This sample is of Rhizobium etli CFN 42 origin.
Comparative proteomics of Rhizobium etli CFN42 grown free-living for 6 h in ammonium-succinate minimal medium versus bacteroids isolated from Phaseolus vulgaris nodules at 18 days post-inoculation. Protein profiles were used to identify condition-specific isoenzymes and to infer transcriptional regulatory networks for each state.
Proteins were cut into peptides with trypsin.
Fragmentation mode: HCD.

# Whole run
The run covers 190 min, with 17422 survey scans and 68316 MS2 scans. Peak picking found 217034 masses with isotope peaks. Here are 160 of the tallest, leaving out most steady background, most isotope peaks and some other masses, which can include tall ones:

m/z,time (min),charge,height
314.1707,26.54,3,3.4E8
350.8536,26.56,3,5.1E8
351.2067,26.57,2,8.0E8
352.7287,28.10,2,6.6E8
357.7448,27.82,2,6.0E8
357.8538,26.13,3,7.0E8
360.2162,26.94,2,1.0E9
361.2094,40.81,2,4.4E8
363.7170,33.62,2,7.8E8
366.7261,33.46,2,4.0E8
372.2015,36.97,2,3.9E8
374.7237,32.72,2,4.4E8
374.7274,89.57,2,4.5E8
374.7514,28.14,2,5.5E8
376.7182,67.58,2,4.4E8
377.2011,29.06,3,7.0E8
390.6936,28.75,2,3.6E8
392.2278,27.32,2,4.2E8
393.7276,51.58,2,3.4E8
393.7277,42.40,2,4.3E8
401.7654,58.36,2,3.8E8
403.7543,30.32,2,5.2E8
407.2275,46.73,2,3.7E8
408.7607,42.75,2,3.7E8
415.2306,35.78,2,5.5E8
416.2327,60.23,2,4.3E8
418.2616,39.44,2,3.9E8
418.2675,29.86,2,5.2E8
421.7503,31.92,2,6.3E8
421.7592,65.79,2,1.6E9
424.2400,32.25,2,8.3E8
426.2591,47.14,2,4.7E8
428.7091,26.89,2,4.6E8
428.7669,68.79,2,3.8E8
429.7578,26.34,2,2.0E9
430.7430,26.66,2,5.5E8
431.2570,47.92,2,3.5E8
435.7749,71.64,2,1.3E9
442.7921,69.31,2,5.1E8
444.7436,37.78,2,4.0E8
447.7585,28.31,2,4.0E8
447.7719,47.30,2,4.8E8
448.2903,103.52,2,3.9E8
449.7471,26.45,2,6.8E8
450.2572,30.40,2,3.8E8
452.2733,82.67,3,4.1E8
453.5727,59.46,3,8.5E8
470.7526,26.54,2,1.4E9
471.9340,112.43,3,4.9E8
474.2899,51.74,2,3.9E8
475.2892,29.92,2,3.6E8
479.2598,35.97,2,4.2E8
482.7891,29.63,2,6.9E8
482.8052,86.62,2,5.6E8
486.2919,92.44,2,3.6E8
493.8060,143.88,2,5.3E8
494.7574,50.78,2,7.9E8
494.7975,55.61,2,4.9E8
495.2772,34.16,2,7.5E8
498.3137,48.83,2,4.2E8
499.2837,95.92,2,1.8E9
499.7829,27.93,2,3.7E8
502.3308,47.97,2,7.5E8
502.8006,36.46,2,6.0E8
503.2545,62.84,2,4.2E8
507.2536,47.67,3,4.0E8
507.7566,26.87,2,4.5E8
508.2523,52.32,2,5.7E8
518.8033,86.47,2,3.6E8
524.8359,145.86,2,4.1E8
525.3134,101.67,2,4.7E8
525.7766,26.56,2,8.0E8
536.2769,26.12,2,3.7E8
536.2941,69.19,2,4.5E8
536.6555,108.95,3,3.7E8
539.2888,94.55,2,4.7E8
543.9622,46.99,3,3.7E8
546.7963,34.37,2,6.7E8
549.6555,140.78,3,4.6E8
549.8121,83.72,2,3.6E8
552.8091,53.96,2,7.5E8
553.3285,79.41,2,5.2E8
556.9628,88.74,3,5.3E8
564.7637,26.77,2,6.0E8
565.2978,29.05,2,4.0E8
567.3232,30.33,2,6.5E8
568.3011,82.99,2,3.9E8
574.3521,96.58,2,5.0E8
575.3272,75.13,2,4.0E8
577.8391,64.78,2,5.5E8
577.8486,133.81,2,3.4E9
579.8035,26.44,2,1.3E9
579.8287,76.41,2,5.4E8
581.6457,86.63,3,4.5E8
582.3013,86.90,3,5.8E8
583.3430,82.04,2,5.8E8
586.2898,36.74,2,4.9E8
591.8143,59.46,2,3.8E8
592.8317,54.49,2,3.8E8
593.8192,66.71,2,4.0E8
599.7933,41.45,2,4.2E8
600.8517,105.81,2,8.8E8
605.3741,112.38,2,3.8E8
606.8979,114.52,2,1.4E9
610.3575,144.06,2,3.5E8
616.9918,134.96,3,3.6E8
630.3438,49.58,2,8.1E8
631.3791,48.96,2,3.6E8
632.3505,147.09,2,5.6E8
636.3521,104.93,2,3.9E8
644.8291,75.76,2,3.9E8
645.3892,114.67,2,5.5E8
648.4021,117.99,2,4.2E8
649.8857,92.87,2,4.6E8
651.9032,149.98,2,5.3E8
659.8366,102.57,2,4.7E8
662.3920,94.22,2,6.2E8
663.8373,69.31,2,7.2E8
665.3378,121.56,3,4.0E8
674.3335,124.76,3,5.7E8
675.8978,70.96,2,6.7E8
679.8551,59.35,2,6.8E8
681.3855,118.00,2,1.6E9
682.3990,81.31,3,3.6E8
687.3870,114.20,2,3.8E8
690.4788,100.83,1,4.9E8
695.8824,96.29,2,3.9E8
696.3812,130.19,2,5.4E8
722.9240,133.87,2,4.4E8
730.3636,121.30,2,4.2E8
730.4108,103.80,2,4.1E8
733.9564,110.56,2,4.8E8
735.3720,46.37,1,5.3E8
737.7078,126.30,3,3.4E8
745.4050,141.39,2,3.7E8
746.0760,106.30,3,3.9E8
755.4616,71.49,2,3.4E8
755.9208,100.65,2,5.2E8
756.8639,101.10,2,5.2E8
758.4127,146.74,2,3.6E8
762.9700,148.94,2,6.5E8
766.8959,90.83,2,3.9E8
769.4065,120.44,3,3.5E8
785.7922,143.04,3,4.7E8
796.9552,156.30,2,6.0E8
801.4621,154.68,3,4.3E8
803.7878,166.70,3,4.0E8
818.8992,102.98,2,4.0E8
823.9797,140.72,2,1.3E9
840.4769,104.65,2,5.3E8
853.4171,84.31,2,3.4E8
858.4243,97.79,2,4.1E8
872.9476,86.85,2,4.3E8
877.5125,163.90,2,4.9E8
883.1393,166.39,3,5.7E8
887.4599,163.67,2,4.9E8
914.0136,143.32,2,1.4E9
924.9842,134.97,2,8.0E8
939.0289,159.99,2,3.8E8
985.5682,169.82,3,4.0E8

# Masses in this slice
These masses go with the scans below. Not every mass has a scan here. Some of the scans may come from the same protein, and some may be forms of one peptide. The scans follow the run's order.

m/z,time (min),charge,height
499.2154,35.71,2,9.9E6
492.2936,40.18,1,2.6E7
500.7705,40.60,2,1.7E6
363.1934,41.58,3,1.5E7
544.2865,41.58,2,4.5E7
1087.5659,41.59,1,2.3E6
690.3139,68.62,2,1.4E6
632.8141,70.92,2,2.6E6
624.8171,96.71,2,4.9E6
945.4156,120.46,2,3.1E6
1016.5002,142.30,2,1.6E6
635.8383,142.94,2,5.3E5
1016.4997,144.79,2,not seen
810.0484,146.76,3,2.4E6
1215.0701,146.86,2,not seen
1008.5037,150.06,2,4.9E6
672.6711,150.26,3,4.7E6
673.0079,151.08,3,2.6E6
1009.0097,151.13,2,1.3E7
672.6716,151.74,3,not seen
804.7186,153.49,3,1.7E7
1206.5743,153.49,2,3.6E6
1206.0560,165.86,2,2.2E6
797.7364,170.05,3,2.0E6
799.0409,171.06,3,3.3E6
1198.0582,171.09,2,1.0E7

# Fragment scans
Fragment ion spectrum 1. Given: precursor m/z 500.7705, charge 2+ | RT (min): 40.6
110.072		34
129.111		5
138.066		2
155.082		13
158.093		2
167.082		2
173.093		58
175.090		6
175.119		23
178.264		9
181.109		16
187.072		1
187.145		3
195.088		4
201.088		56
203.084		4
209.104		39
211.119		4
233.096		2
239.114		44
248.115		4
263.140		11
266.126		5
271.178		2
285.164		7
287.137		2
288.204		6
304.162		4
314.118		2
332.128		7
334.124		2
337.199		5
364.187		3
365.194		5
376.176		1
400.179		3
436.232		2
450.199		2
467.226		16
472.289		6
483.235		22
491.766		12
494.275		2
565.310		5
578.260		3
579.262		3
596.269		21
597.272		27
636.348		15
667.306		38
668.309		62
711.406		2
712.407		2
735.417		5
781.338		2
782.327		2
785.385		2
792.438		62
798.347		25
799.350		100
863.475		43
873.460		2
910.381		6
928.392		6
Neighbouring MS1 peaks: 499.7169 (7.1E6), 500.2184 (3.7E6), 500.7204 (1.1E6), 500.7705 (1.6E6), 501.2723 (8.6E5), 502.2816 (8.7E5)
First choice: HAGVAATAFR (confidence 0.99)
Source protein: Aspartokinase (lysC, Q2K3S9)
Fragment matches: 110.07 = H immonium; 158.09 = y1-NH3; 175.12 = y1; 181.11 = a2; 209.10 = b2; 248.12 = b3-H2O; 266.13 = b3; 337.20 = a4; 365.19 = b4; 436.23 = b5; 491.77 = prec-H2O²⁺; 494.28 = y4; 565.31 = y5; 636.35 = y6; 735.42 = y7; 792.44 = y8; 863.48 = y9

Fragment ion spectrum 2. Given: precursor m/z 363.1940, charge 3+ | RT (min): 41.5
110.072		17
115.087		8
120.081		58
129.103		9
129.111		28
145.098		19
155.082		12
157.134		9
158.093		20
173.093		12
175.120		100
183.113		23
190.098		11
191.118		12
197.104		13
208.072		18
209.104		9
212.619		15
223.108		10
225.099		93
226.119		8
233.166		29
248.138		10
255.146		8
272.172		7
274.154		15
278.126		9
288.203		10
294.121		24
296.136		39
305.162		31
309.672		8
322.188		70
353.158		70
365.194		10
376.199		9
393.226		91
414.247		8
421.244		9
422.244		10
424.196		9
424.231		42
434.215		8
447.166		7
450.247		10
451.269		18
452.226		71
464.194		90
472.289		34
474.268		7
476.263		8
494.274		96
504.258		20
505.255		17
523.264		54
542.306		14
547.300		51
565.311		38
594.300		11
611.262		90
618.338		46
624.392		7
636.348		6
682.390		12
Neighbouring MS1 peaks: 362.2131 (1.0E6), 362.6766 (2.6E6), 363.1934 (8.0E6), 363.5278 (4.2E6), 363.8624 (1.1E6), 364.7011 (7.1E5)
Against scan 1, this peptide measures about 87.03 Da heavier. Recurring here: that scan's y1, y4, y5 and y6. Moved by the same mass: scan 1's b2 to 296.14 (b3 here), b3 to 353.16 (b4 here), b4 to 452.23 (b5 here), b5 to 523.26 (b6 here).
First choice: SHAGVAATAFR (confidence 0.99)
Source protein: Aspartokinase (lysC, Q2K3S9)
Fragment matches: 110.07 = H immonium; 120.08 = F immonium; 145.10 = internal AT-CO; 155.08 = internal AT-H2O; 158.09 = y1-NH3; 173.09 = internal AT; 175.12 = y1; 197.10 = a2; 209.10 = internal HA; 225.10 = b2; 274.15 = y5-H2O²⁺; 278.13 = b3-H2O; 296.14 = b3; 305.16 = y2-NH3; 309.67 = y6-H2O²⁺; 322.19 = y2; 353.16 = b4; 365.19 = internal HAGV; 376.20 = y3-NH3; 393.23 = y3; 424.23 = a5; 434.22 = b5-H2O; 452.23 = b5; 476.26 = y4-H2O; 494.27 = y4; 505.26 = b6-H2O; 523.26 = b6; 547.30 = y5-H2O; 565.31 = y5; 594.30 = b7; 618.34 = y6-H2O; 636.35 = y6

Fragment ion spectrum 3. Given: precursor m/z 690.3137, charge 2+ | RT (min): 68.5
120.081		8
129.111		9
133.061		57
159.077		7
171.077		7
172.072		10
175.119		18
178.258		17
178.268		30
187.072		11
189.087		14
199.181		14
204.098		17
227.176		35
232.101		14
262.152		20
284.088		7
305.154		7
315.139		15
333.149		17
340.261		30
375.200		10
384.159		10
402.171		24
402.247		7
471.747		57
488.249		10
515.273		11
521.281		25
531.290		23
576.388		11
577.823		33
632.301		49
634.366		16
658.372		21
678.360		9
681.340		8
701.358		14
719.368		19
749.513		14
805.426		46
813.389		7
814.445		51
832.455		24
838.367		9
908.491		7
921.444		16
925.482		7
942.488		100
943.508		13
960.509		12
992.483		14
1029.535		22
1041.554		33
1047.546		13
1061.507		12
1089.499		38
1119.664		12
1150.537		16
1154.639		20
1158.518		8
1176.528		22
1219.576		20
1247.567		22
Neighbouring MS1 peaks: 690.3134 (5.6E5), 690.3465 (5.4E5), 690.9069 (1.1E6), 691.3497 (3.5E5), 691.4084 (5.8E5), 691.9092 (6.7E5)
First choice: GNEQLRDFESAN (confidence 0.99)
Source protein: sn-glycerol-3-phosphate-binding periplasmic protein UgpB (ugpBc, Q2K1C6)
Fragment matches: 120.08 = F immonium; 133.06 = y1; 172.07 = b2; 187.07 = y2-NH3; 204.10 = y2; 284.09 = b3-NH3; 681.34 = b6-NH3; 813.39 = b7; 838.37 = y7; 1061.51 = y9-H2O; 1089.50 = b9; 1158.52 = b10-H2O; 1176.53 = b10; 1219.58 = a11; 1247.57 = b11

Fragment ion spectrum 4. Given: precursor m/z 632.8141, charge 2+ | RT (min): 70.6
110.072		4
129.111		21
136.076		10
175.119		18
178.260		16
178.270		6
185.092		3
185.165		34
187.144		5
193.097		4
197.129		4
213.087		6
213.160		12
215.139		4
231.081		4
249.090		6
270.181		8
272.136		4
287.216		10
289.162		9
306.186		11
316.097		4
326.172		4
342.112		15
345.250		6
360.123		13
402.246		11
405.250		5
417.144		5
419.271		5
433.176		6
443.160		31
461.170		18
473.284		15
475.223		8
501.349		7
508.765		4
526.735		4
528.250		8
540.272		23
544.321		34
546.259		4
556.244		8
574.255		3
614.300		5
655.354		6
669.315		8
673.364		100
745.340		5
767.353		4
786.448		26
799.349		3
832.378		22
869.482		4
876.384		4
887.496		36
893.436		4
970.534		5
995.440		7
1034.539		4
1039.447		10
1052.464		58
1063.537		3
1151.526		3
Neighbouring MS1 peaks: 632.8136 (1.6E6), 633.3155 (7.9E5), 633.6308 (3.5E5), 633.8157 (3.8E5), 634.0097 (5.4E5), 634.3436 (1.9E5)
First choice: ETM(ox)TIEAAINR (confidence 0.99)
Source protein: Proline--tRNA ligase (proS, Q2K9R4)
Fragment matches: 175.12 = y1; 187.14 = internal TI-CO; 197.13 = internal TI-H2O; 213.09 = b2-H2O; 215.14 = internal TI; 231.08 = internal TM(ox)-H2O; 249.09 = internal TM(ox); 272.14 = y2-NH3; 289.16 = y2; 360.12 = b3-H2O; 402.25 = y3; 461.17 = b4-H2O; 473.28 = y4; 508.77 = y9-H2O²⁺; 544.32 = y5; 574.26 = b5-H2O; 655.35 = y6-H2O; 673.36 = y6; 786.45 = y7; 869.48 = y8-H2O; 887.50 = y8; 970.53 = y9-CH4SO; 1034.54 = y9

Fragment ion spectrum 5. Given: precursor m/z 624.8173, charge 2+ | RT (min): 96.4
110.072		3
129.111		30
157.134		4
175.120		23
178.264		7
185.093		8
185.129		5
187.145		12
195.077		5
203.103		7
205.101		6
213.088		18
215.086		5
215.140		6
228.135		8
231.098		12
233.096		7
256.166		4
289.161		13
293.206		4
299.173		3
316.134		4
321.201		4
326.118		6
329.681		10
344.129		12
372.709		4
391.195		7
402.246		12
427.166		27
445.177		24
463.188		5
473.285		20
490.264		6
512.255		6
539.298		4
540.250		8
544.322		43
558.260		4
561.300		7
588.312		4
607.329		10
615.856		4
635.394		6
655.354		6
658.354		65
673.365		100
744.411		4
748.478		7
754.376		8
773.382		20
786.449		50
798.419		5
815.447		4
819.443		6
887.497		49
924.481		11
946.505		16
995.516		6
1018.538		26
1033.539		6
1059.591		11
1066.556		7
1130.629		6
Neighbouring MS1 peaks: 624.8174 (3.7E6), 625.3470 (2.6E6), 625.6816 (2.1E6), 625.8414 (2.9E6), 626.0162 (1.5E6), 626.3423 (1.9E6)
Against scan 4, the neutral mass is about 15.99 Da lighter. Recurring here: scan 4's y1, y2, y3, y4, y5, y6, y7 and y8. Shifted by that mass: scan 4's y9 to 1018.54.
First choice: ETMTIEAAINR (confidence 0.99)
Source protein: Proline--tRNA ligase (proS, Q2K9R4)
Fragment matches: 157.13 = internal AI-CO; 175.12 = y1; 185.13 = internal AI; 187.15 = internal TI-CO; 203.10 = a2; 205.10 = internal TM-CO; 213.09 = b2-H2O; 215.09 = internal TM-H2O; 215.14 = internal TI; 228.14 = internal IN; 231.10 = b2; 233.10 = internal TM; 256.17 = internal AAI; 289.16 = y2; 299.17 = internal AIN; 344.13 = b3-H2O; 402.25 = y3; 445.18 = b4-H2O; 463.19 = b4; 473.29 = y4; 544.32 = y5; 558.26 = b5-H2O; 655.35 = y6-H2O; 673.37 = y6; 786.45 = y7; 887.50 = y8; 1018.54 = y9

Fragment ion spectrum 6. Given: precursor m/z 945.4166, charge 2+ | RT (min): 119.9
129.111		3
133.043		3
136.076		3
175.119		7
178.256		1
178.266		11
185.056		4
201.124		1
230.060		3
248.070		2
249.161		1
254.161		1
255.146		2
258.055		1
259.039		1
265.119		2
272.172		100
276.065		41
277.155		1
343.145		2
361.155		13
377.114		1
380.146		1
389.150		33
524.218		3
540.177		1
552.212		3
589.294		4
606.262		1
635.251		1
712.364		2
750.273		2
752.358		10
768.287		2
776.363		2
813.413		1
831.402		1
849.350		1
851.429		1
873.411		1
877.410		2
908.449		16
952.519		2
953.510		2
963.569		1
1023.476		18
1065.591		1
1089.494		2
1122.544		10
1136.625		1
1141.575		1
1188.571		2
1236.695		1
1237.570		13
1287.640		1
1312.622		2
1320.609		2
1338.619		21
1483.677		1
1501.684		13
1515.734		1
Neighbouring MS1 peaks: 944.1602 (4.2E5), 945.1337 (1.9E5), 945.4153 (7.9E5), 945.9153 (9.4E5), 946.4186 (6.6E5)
First choice: C(cam)DIYTDVDGVYTTDPR (confidence 0.99)
Source protein: Aspartokinase (lysC, Q2K3S9)
Fragment matches: 133.04 = a1; 136.08 = Y immonium; 175.12 = y1; 248.07 = a2; 249.16 = internal IY-CO; 254.16 = y2-H2O; 255.15 = y2-NH3; 258.06 = b2-H2O; 265.12 = internal YT; 272.17 = y2; 276.07 = b2; 277.16 = internal IY; 361.16 = a3; 380.15 = internal YTD; 389.15 = b3; 524.22 = a4; 552.21 = b4; 589.29 = y5; 635.25 = b5-H2O; 750.27 = b6-H2O; 752.36 = y6; 768.29 = b6; 849.35 = b7-H2O; 851.43 = y7; 908.45 = y8; 1023.48 = y9; 1122.54 = y10; 1237.57 = y11; 1320.61 = y12-H2O; 1338.62 = y12; 1483.68 = y13-H2O; 1501.68 = y13

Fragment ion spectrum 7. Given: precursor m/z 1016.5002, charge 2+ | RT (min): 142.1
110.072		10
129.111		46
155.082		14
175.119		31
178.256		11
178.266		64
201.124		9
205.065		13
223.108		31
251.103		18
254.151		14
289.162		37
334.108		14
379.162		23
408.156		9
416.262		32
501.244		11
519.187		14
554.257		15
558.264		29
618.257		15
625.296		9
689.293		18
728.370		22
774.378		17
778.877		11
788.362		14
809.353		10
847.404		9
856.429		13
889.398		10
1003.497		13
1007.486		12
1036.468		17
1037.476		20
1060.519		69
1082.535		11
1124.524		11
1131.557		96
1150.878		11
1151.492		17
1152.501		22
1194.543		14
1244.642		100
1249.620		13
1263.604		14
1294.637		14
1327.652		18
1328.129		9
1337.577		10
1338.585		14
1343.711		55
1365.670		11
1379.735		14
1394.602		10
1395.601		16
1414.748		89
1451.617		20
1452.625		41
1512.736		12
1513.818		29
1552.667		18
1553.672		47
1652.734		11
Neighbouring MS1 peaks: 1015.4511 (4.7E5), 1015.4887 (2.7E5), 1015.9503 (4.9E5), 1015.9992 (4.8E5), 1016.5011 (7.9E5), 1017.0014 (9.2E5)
First choice: M(ox)GEGQVAVIAGFQGLGPDNR (confidence 0.99)
Source protein: Aspartokinase (lysC, Q2K3S9)
Fragment matches: 155.08 = internal GP; 175.12 = y1; 205.07 = b2; 289.16 = y2; 334.11 = b3; 501.24 = y4; 519.19 = b5; 554.26 = b6-CH4SO; 558.26 = y5; 618.26 = b6; 625.30 = b7-CH4SO; 689.29 = b7; 728.37 = y7; 788.36 = b8; 856.43 = y8; 1003.50 = y9; 1060.52 = y10; 1131.56 = y11; 1244.64 = y12; 1343.71 = y13; 1414.75 = y14; 1513.82 = y15

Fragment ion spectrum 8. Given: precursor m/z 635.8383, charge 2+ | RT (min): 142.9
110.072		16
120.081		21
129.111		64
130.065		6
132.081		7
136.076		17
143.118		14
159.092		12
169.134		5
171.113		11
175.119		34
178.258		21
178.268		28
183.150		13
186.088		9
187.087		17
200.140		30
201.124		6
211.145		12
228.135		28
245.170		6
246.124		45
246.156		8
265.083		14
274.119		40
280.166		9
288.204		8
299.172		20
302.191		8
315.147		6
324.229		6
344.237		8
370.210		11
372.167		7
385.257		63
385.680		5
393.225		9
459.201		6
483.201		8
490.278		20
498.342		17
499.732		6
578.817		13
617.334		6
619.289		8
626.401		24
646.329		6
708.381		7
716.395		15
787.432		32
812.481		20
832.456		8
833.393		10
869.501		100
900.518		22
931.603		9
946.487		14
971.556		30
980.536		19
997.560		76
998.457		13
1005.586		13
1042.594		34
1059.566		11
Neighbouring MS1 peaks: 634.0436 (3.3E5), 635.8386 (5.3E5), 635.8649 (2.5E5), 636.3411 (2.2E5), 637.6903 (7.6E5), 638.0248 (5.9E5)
First choice: SWQGWQIPIR (confidence 0.99)
Source protein: Aspartokinase (lysC, Q2K3S9)
Fragment matches: 159.09 = W immonium; 175.12 = y1; 246.12 = a2; 274.12 = b2; 288.20 = y2; 324.23 = internal IPI; 372.17 = internal WQG; 385.26 = y3; 459.20 = b4; 498.34 = y4; 626.40 = y5; 812.48 = y6; 869.50 = y7; 980.54 = y8-NH3; 997.56 = y8

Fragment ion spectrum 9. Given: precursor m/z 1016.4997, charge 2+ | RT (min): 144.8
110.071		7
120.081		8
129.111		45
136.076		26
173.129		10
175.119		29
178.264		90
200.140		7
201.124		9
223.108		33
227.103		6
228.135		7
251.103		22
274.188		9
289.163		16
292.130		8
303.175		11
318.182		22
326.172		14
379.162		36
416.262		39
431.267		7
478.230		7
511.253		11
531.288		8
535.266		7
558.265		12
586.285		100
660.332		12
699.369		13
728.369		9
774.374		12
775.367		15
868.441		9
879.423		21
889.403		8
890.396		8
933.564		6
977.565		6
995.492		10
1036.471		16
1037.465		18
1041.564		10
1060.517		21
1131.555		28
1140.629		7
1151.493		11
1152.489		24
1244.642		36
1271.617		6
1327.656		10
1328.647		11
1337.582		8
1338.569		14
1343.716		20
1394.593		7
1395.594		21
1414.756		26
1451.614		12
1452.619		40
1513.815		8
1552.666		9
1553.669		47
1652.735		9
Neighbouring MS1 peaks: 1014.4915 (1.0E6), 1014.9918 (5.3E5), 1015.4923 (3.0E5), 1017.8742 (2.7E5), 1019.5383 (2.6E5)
The same precursor as scan 7, but 3 min later. Recurring here: scan 7's y5, y7, y10, y11, y12, y13, y14 and y15.
First choice: M(ox)GEGQVAVIAGFQGLGPDNR (confidence 0.99)
Source protein: Aspartokinase (lysC, Q2K3S9)
Fragment matches: 120.08 = F immonium; 175.12 = y1; 289.16 = y2; 558.27 = y5; 699.37 = y14-NH3²⁺; 728.37 = y7; 1060.52 = y10; 1131.56 = y11; 1244.64 = y12; 1343.72 = y13; 1414.76 = y14; 1513.82 = y15

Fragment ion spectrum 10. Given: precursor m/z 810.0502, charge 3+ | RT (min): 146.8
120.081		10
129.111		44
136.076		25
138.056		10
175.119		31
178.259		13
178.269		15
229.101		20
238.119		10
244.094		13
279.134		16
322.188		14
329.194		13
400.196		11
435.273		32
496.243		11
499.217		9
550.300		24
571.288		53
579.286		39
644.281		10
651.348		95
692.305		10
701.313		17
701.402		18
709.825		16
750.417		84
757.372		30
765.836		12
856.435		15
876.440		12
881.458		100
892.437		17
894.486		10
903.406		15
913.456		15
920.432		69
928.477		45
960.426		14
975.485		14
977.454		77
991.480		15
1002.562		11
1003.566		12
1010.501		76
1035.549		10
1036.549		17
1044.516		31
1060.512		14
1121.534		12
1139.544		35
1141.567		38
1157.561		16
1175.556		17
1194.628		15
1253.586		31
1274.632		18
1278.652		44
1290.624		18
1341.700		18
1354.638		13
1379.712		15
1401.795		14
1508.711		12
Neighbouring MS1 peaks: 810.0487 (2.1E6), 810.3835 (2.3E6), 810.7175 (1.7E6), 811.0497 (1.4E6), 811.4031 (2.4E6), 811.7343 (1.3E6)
First choice: QDRPM(ox)LYGPTNEEMVTDIFR (confidence 0.99)
Source protein: Proline--tRNA ligase (proS, Q2K9R4)
Fragment matches: 120.08 = F immonium; 136.08 = Y immonium; 175.12 = y1; 244.09 = b2; 322.19 = y2; 400.20 = b3; 435.27 = y3; 550.30 = y4; 644.28 = b5; 651.35 = y5; 701.31 = b12-NH3²⁺; 709.83 = b12²⁺; 750.42 = y6; 757.37 = b6; 765.84 = b13-NH3²⁺; 856.44 = b7-CH4SO; 881.46 = y7; 892.44 = a7; 903.41 = b7-NH3; 913.46 = b8-CH4SO; 920.43 = b7; 960.43 = b8-NH3; 977.45 = b8; 1010.50 = y8; 1121.53 = y9-H2O; 1139.54 = y9; 1175.56 = b10; 1253.59 = y10; 1354.64 = y11; 1508.71 = y13

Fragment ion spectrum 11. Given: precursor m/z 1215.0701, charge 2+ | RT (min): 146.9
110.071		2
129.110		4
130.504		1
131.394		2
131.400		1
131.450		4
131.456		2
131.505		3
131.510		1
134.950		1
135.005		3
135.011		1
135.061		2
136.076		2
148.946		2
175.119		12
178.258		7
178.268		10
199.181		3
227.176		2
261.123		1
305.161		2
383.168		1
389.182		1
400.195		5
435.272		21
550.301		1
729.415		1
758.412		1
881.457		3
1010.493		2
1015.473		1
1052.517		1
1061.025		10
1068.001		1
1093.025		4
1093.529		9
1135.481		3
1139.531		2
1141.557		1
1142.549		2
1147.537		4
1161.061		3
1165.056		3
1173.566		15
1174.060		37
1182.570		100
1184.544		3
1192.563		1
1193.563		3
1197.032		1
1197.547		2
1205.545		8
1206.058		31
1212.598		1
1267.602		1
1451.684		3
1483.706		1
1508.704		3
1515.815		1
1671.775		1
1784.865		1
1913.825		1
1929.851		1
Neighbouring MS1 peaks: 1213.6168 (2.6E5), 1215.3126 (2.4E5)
First choice: QDRPM(ox)LYGPTNEEMVTDIFR isolated at M+1 (confidence 0.99)
Source protein: Proline--tRNA ligase (proS, Q2K9R4)
Fragment matches: 136.08 = Y immonium; 175.12 = y1; 305.16 = y2-NH3; 383.17 = b3-NH3; 400.20 = b3; 435.27 = y3; 550.30 = y4; 881.46 = y7; 1010.49 = y8; 1061.03 = y18-CH4SO²⁺; 1093.03 = y18²⁺; 1093.53 = y18²⁺+i; 1139.53 = y9; 1182.57 = prec-CH4SO²⁺; 1206.06 = prec-NH3²⁺; 1451.68 = y12; 1508.70 = y13; 1671.78 = y14; 1784.87 = y15

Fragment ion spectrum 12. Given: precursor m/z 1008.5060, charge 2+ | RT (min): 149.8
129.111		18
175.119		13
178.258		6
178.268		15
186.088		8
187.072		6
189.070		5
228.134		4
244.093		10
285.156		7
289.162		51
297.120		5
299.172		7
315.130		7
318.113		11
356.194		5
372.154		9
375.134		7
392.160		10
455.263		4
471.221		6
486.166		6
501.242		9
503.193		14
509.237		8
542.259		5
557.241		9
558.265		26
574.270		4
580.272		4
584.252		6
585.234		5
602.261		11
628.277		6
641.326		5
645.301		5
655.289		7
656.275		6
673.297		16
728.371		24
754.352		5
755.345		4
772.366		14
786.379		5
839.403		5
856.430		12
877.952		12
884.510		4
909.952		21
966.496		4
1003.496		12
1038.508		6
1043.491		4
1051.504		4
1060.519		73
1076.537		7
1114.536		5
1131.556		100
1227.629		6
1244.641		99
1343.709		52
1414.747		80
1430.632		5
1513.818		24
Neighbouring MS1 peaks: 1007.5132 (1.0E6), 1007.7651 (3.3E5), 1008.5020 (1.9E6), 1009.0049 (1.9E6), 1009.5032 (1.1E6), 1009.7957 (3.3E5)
Against scan 9, the neutral mass is about 15.99 Da lighter. The peaks in common include scan 9's y5, y7, y10, y11, y12, y13, y14 and y15.
First choice: MGEGQVAVIAGFQGLGPDNR (confidence 0.99)
Source protein: Aspartokinase (lysC, Q2K3S9)
Fragment matches: 175.12 = y1; 186.09 = internal GQ; 187.07 = internal GE; 189.07 = b2; 228.13 = internal QV; 244.09 = internal GEG; 285.16 = internal GQV; 289.16 = y2; 297.12 = internal EGQ-H2O; 299.17 = internal QVA; 315.13 = internal EGQ; 318.11 = b3; 356.19 = internal GQVA; 372.15 = internal GEGQ; 375.13 = b4; 486.17 = b5-NH3; 501.24 = y4; 503.19 = b5; 558.27 = y5; 574.27 = a6; 584.25 = b6-H2O; 585.23 = b6-NH3; 602.26 = b6; 645.30 = a7; 655.29 = b7-H2O; 656.28 = b7-NH3; 673.30 = b7; 728.37 = y7; 754.35 = b8-H2O; 755.35 = b8-NH3; 772.37 = b8; 839.40 = y8-NH3; 856.43 = y8; 1003.50 = y9; 1043.49 = y10-NH3; 1060.52 = y10; 1114.54 = y11-NH3; 1131.56 = y11; 1244.64 = y12; 1343.71 = y13; 1414.75 = y14; 1513.82 = y15

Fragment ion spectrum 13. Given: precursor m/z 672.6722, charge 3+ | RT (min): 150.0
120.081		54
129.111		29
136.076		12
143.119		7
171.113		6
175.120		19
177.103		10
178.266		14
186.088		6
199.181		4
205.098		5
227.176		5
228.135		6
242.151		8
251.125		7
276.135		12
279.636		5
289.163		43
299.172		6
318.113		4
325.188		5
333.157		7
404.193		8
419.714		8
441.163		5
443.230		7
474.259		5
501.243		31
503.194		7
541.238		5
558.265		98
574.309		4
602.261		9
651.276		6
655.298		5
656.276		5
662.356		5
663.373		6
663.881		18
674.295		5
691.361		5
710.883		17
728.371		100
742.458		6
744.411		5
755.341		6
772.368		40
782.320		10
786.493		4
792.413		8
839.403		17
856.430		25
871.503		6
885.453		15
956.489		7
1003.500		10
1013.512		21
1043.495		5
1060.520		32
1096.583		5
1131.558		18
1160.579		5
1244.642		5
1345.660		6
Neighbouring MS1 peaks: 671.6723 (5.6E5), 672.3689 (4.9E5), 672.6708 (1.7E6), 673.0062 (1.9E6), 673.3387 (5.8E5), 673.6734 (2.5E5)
The same neutral mass as scan 12, at another charge and at about the same time. Shared peaks include that scan's y4, y5, y7, y8, y9, y10, y11 and y12.
First choice: MGEGQVAVIAGFQGLGPDNR (confidence 0.99)
Source protein: Aspartokinase (lysC, Q2K3S9)
Fragment matches: 120.08 = F immonium; 143.12 = internal VA-CO; 171.11 = internal VA; 175.12 = y1; 177.10 = internal GF-CO; 186.09 = internal GQ; 205.10 = internal GF; 228.14 = internal QV; 242.15 = internal IAG; 251.13 = y4²⁺; 276.14 = internal FQ; 279.64 = y5²⁺; 289.16 = y2; 299.17 = internal QVA; 318.11 = b3; 325.19 = internal GLGP; 333.16 = internal GFQ; 404.19 = y3; 419.71 = y8-H2O²⁺; 501.24 = y4; 503.19 = b5; 541.24 = y5-NH3; 558.27 = y5; 602.26 = b6; 656.28 = b7-NH3; 728.37 = y7; 755.34 = b8-NH3; 772.37 = b8; 839.40 = y8-NH3; 856.43 = y8; 885.45 = b9; 956.49 = b10; 1003.50 = y9; 1013.51 = b11; 1043.50 = y10-NH3; 1060.52 = y10; 1131.56 = y11; 1160.58 = b12; 1244.64 = y12; 1345.66 = b14

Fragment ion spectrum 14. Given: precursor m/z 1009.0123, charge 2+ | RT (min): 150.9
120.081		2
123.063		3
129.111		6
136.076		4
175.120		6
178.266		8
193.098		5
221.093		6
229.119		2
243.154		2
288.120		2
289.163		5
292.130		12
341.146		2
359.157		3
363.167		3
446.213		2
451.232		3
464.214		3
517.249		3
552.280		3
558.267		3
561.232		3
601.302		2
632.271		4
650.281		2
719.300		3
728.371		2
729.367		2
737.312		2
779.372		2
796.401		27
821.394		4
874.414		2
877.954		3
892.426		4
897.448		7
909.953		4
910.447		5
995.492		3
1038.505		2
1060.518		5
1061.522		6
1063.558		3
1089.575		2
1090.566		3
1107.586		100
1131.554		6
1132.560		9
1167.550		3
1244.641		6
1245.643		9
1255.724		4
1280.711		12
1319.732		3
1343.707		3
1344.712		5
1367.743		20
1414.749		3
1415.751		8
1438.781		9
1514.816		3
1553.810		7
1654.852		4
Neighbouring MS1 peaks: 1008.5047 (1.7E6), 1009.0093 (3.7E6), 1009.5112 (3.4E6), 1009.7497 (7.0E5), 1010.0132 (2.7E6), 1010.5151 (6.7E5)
First choice: MGEGQVAVIAGFQGLGPDNR isolated at M+1 (confidence 0.90)
Source protein: Aspartokinase (lysC, Q2K3S9)
Fragment matches: 120.08 = F immonium; 175.12 = y1; 289.16 = y2; 558.27 = y5; 728.37 = y7; 995.49 = b11-H2O; 1060.52 = y10; 1061.52 = y10+i; 1131.55 = y11; 1132.56 = y11+i; 1244.64 = y12; 1245.64 = y12+i; 1343.71 = y13; 1344.71 = y13+i; 1414.75 = y14; 1415.75 = y14+i

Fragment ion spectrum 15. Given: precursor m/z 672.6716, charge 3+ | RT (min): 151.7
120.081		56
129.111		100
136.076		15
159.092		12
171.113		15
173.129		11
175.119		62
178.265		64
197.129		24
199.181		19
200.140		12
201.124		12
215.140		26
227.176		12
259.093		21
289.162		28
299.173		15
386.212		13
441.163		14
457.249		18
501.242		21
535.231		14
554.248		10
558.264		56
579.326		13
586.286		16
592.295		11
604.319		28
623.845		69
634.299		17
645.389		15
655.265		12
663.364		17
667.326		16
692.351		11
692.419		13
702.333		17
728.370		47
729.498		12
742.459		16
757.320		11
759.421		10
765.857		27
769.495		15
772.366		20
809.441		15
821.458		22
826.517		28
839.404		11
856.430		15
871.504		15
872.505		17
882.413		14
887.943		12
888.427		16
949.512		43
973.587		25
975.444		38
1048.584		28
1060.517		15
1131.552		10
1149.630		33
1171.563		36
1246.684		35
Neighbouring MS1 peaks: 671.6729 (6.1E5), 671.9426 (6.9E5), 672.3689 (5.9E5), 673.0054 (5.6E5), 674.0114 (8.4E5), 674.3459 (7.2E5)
The same precursor as scan 13, but 2 min later. The peaks in common include that scan's y1, y2, y4, y5, y7, y8, y10 and y11.
First choice: MGEGQVAVIAGFQGLGPDNR (confidence 0.90)
Source protein: Aspartokinase (lysC, Q2K3S9)
Fragment matches: 120.08 = F immonium; 175.12 = y1; 289.16 = y2; 299.17 = internal QVA; 501.24 = y4; 558.26 = y5; 728.37 = y7; 772.37 = b8; 839.40 = y8-NH3; 856.43 = y8; 1060.52 = y10; 1131.55 = y11

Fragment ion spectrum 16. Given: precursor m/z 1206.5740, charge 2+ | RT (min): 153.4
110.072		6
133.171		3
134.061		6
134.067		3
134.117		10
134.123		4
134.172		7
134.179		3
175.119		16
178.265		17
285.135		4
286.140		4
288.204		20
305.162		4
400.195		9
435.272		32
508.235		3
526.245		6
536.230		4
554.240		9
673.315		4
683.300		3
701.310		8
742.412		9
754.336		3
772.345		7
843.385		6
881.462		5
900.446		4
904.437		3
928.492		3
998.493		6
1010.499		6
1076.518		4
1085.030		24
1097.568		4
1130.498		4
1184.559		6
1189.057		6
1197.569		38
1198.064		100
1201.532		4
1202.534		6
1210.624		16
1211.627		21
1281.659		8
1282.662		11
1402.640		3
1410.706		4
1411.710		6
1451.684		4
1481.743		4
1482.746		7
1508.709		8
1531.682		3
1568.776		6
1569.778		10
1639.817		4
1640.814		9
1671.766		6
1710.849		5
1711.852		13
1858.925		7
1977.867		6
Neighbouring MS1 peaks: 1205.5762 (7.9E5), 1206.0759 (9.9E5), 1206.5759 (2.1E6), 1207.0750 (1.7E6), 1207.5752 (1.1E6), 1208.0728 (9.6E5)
Against scan 10, the neutral mass is about 16.00 Da lighter. Shared peaks include scan 10's b3, y1, y3, y7, y8 and y13. Shifted by that mass: scan 10's b7 to 904.44.
First choice: QDRPMLYGPTNEEMVTDIFR (confidence 0.90)
Source protein: Proline--tRNA ligase (proS, Q2K9R4)
Fragment matches: 175.12 = y1; 305.16 = y2-NH3; 400.20 = b3; 435.27 = y3; 881.46 = y7; 904.44 = b7; 1010.50 = y8; 1076.52 = y18-NH3²⁺; 1085.03 = y18²⁺; 1197.57 = prec-H2O²⁺; 1198.06 = prec-NH3²⁺; 1402.64 = b12; 1451.68 = y12; 1508.71 = y13; 1531.68 = b13; 1671.77 = y14; 1977.87 = b17

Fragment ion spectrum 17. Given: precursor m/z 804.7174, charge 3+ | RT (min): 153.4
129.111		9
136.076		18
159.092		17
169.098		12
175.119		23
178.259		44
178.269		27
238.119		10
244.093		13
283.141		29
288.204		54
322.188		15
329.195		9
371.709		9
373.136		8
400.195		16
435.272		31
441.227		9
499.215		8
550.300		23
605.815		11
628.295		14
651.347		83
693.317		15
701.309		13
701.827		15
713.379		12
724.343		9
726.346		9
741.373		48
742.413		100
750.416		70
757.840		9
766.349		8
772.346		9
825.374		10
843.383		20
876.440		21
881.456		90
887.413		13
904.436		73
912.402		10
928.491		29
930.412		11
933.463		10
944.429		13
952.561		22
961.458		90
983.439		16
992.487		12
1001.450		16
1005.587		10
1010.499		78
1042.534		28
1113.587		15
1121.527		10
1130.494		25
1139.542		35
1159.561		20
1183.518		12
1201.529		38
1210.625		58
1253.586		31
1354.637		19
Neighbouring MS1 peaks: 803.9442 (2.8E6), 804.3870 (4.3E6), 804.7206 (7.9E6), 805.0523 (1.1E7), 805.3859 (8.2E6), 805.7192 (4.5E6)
Same neutral mass as scan 16, in a different charge state and at about the same time. Shared peaks include that scan's b3, b7, y1, y3, y7 and y8.
First choice: QDRPMLYGPTNEEMVTDIFR (confidence 0.99)
Source protein: Proline--tRNA ligase (proS, Q2K9R4)
Fragment matches: 136.08 = Y immonium; 175.12 = y1; 244.09 = b2; 322.19 = y2; 373.14 = internal NEE; 400.20 = b3; 435.27 = y3; 550.30 = y4; 628.30 = b5; 651.35 = y5; 693.32 = b12-NH3²⁺; 701.83 = b12²⁺; 713.38 = a6; 724.34 = b6-NH3; 726.35 = y12²⁺; 741.37 = b6; 750.42 = y6; 757.84 = b13-NH3²⁺; 766.35 = b13²⁺; 876.44 = a7; 881.46 = y7; 887.41 = b7-NH3; 904.44 = b7; 933.46 = a8; 944.43 = b8-NH3; 961.46 = b8; 992.49 = y8-H2O; 1010.50 = y8; 1121.53 = y9-H2O; 1139.54 = y9; 1159.56 = b10; 1253.59 = y10; 1354.64 = y11

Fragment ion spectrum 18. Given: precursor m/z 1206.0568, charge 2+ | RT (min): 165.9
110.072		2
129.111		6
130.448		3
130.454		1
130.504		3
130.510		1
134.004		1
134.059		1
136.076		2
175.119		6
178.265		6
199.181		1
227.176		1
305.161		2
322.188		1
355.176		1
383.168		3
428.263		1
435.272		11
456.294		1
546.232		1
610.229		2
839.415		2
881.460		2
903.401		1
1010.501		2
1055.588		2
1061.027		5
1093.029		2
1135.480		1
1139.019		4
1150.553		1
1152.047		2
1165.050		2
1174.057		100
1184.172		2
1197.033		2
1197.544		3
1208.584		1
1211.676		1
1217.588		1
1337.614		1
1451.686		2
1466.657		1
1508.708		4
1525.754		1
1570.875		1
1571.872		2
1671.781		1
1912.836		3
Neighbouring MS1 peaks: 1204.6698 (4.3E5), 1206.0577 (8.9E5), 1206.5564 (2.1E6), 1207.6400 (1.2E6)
Against scan 10, the neutral mass is about 17.03 Da lighter. Recurring here: scan 10's y1, y2, y3, y7, y8 and y13. Moved by the same mass: scan 10's b3 to 383.17, b7 to 903.40.
First choice: (pyro)-QDRPM(ox)LYGPTNEEMVTDIFR (confidence 0.99)
Source protein: Proline--tRNA ligase (proS, Q2K9R4)
Fragment matches: 136.08 = Y immonium; 175.12 = y1; 305.16 = y2-NH3; 322.19 = y2; 355.18 = a3; 383.17 = b3; 435.27 = y3; 610.23 = b5-NH3; 881.46 = y7; 903.40 = b7; 1010.50 = y8; 1061.03 = y18-CH4SO²⁺; 1093.03 = y18²⁺; 1174.06 = prec-CH4SO²⁺; 1197.54 = prec-NH3²⁺; 1337.61 = y11-NH3; 1451.69 = y12; 1466.66 = b13-CH4SO; 1508.71 = y13; 1671.78 = y14; 1912.84 = b17-CH4SO

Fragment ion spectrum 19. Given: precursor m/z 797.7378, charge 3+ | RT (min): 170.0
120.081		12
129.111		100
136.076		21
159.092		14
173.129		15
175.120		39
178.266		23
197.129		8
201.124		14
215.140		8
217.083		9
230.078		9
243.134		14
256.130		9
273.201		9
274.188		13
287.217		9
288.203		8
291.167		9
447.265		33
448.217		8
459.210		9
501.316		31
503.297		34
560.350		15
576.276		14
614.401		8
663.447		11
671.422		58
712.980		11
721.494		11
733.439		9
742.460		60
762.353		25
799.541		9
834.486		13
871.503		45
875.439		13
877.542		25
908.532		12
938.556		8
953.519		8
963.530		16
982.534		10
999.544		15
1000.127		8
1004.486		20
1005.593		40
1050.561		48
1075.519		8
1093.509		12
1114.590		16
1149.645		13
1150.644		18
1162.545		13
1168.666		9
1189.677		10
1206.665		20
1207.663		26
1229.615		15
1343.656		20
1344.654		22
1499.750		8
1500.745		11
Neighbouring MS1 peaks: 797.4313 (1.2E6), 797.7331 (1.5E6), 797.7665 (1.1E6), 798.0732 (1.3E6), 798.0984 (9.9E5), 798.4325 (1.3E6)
First choice: AGAIELSM(ox)PTLQSAELWQESGR isolated at M+1 (confidence 0.85)
Source protein: Proline--tRNA ligase (proS, Q2K9R4)
Fragment matches: 159.09 = W immonium; 175.12 = y1; 448.22 = y4; 576.28 = y5; 762.35 = y6; 875.44 = y7; 1004.49 = y8; 1075.52 = y9; 1162.55 = y10

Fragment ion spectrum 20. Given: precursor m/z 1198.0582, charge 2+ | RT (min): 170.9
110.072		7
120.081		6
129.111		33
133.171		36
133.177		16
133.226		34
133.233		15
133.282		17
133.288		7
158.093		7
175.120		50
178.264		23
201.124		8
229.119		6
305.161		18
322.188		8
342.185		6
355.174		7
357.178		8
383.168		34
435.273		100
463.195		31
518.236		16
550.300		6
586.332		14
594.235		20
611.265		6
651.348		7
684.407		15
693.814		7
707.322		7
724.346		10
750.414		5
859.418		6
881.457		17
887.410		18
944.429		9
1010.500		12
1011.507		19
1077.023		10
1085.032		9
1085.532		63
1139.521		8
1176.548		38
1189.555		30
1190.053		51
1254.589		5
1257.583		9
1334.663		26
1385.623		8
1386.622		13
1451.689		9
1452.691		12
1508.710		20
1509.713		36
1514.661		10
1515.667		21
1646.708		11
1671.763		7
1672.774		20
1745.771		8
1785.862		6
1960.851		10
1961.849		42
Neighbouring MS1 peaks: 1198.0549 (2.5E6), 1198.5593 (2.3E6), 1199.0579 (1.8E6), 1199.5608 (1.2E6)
Compared with scan 18, this peptide measures about 16.00 Da lighter. The peaks in common include that scan's y1, y2, y3, y7, y8, y12, y13 and y14. Moved by the same mass, divided by the ion's charge: that scan's b7 to 887.41, y18²⁺ to 1085.03.
First choice: (pyro)-QDRPMLYGPTNEEMVTDIFR (confidence 0.99)
Source protein: Proline--tRNA ligase (proS, Q2K9R4)
Fragment matches: 120.08 = F immonium; 158.09 = y1-NH3; 175.12 = y1; 201.12 = internal VT; 229.12 = internal DI; 305.16 = y2-NH3; 322.19 = y2; 342.19 = internal PML; 355.17 = a3; 383.17 = b3; 435.27 = y3; 463.20 = b4-NH3; 550.30 = y4; 594.24 = b5-NH3; 611.27 = b5; 651.35 = y5; 707.32 = b6-NH3; 724.35 = b6; 750.41 = y6; 859.42 = a7; 881.46 = y7; 887.41 = b7; 944.43 = b8; 1010.50 = y8; 1085.03 = y18²⁺; 1189.56 = prec-NH3²⁺; 1190.05 = prec-NH3²⁺+i; 1385.62 = b12; 1386.62 = b12+i; 1451.69 = y12; 1452.69 = y12+i; 1508.71 = y13; 1509.71 = y13+i; 1514.66 = b13; 1671.76 = y14; 1960.85 = b17

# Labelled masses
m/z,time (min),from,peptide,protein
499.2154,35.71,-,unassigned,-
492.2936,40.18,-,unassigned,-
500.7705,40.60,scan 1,HAGVAATAFR,lysC
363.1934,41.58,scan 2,SHAGVAATAFR,lysC
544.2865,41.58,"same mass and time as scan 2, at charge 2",SHAGVAATAFR,lysC
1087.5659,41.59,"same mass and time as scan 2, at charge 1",SHAGVAATAFR,lysC
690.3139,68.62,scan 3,GNEQLRDFESAN,ugpBc
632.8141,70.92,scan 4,ETM(ox)TIEAAINR,proS
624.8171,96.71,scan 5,ETMTIEAAINR,proS
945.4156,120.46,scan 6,C(cam)DIYTDVDGVYTTDPR,lysC
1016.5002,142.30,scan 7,M(ox)GEGQVAVIAGFQGLGPDNR,lysC
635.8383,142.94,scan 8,SWQGWQIPIR,lysC
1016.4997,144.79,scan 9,M(ox)GEGQVAVIAGFQGLGPDNR,lysC
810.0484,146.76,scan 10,QDRPM(ox)LYGPTNEEMVTDIFR,proS
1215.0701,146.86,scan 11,QDRPM(ox)LYGPTNEEMVTDIFR isolated at M+1,proS
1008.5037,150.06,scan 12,MGEGQVAVIAGFQGLGPDNR,lysC
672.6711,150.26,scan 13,MGEGQVAVIAGFQGLGPDNR,lysC
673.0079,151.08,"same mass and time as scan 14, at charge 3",MGEGQVAVIAGFQGLGPDNR isolated at M+1,lysC
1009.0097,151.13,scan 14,MGEGQVAVIAGFQGLGPDNR isolated at M+1,lysC
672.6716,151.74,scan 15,MGEGQVAVIAGFQGLGPDNR,lysC
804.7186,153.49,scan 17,QDRPMLYGPTNEEMVTDIFR,proS
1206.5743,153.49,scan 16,QDRPMLYGPTNEEMVTDIFR,proS
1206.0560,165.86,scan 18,(pyro)-QDRPM(ox)LYGPTNEEMVTDIFR,proS
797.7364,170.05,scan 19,AGAIELSM(ox)PTLQSAELWQESGR isolated at M+1,proS
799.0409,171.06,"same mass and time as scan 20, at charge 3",(pyro)-QDRPMLYGPTNEEMVTDIFR,proS
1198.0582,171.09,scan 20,(pyro)-QDRPMLYGPTNEEMVTDIFR,proS

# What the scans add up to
- Scans 1, 2, 6, 7, 8, 9, 12, 13, 14 and 15: 5 peptides of Aspartokinase (lysC, Q2K3S9). These scans cover residues 101-110, 132-151, 176-191 and 370-380 of its 424 residues.
- Scans 4, 5, 10, 11, 16, 17, 18, 19 and 20: 3 peptides of Proline--tRNA ligase (proS, Q2K9R4). These scans cover residues 64-85, 100-119 and 427-437 of its 440 residues.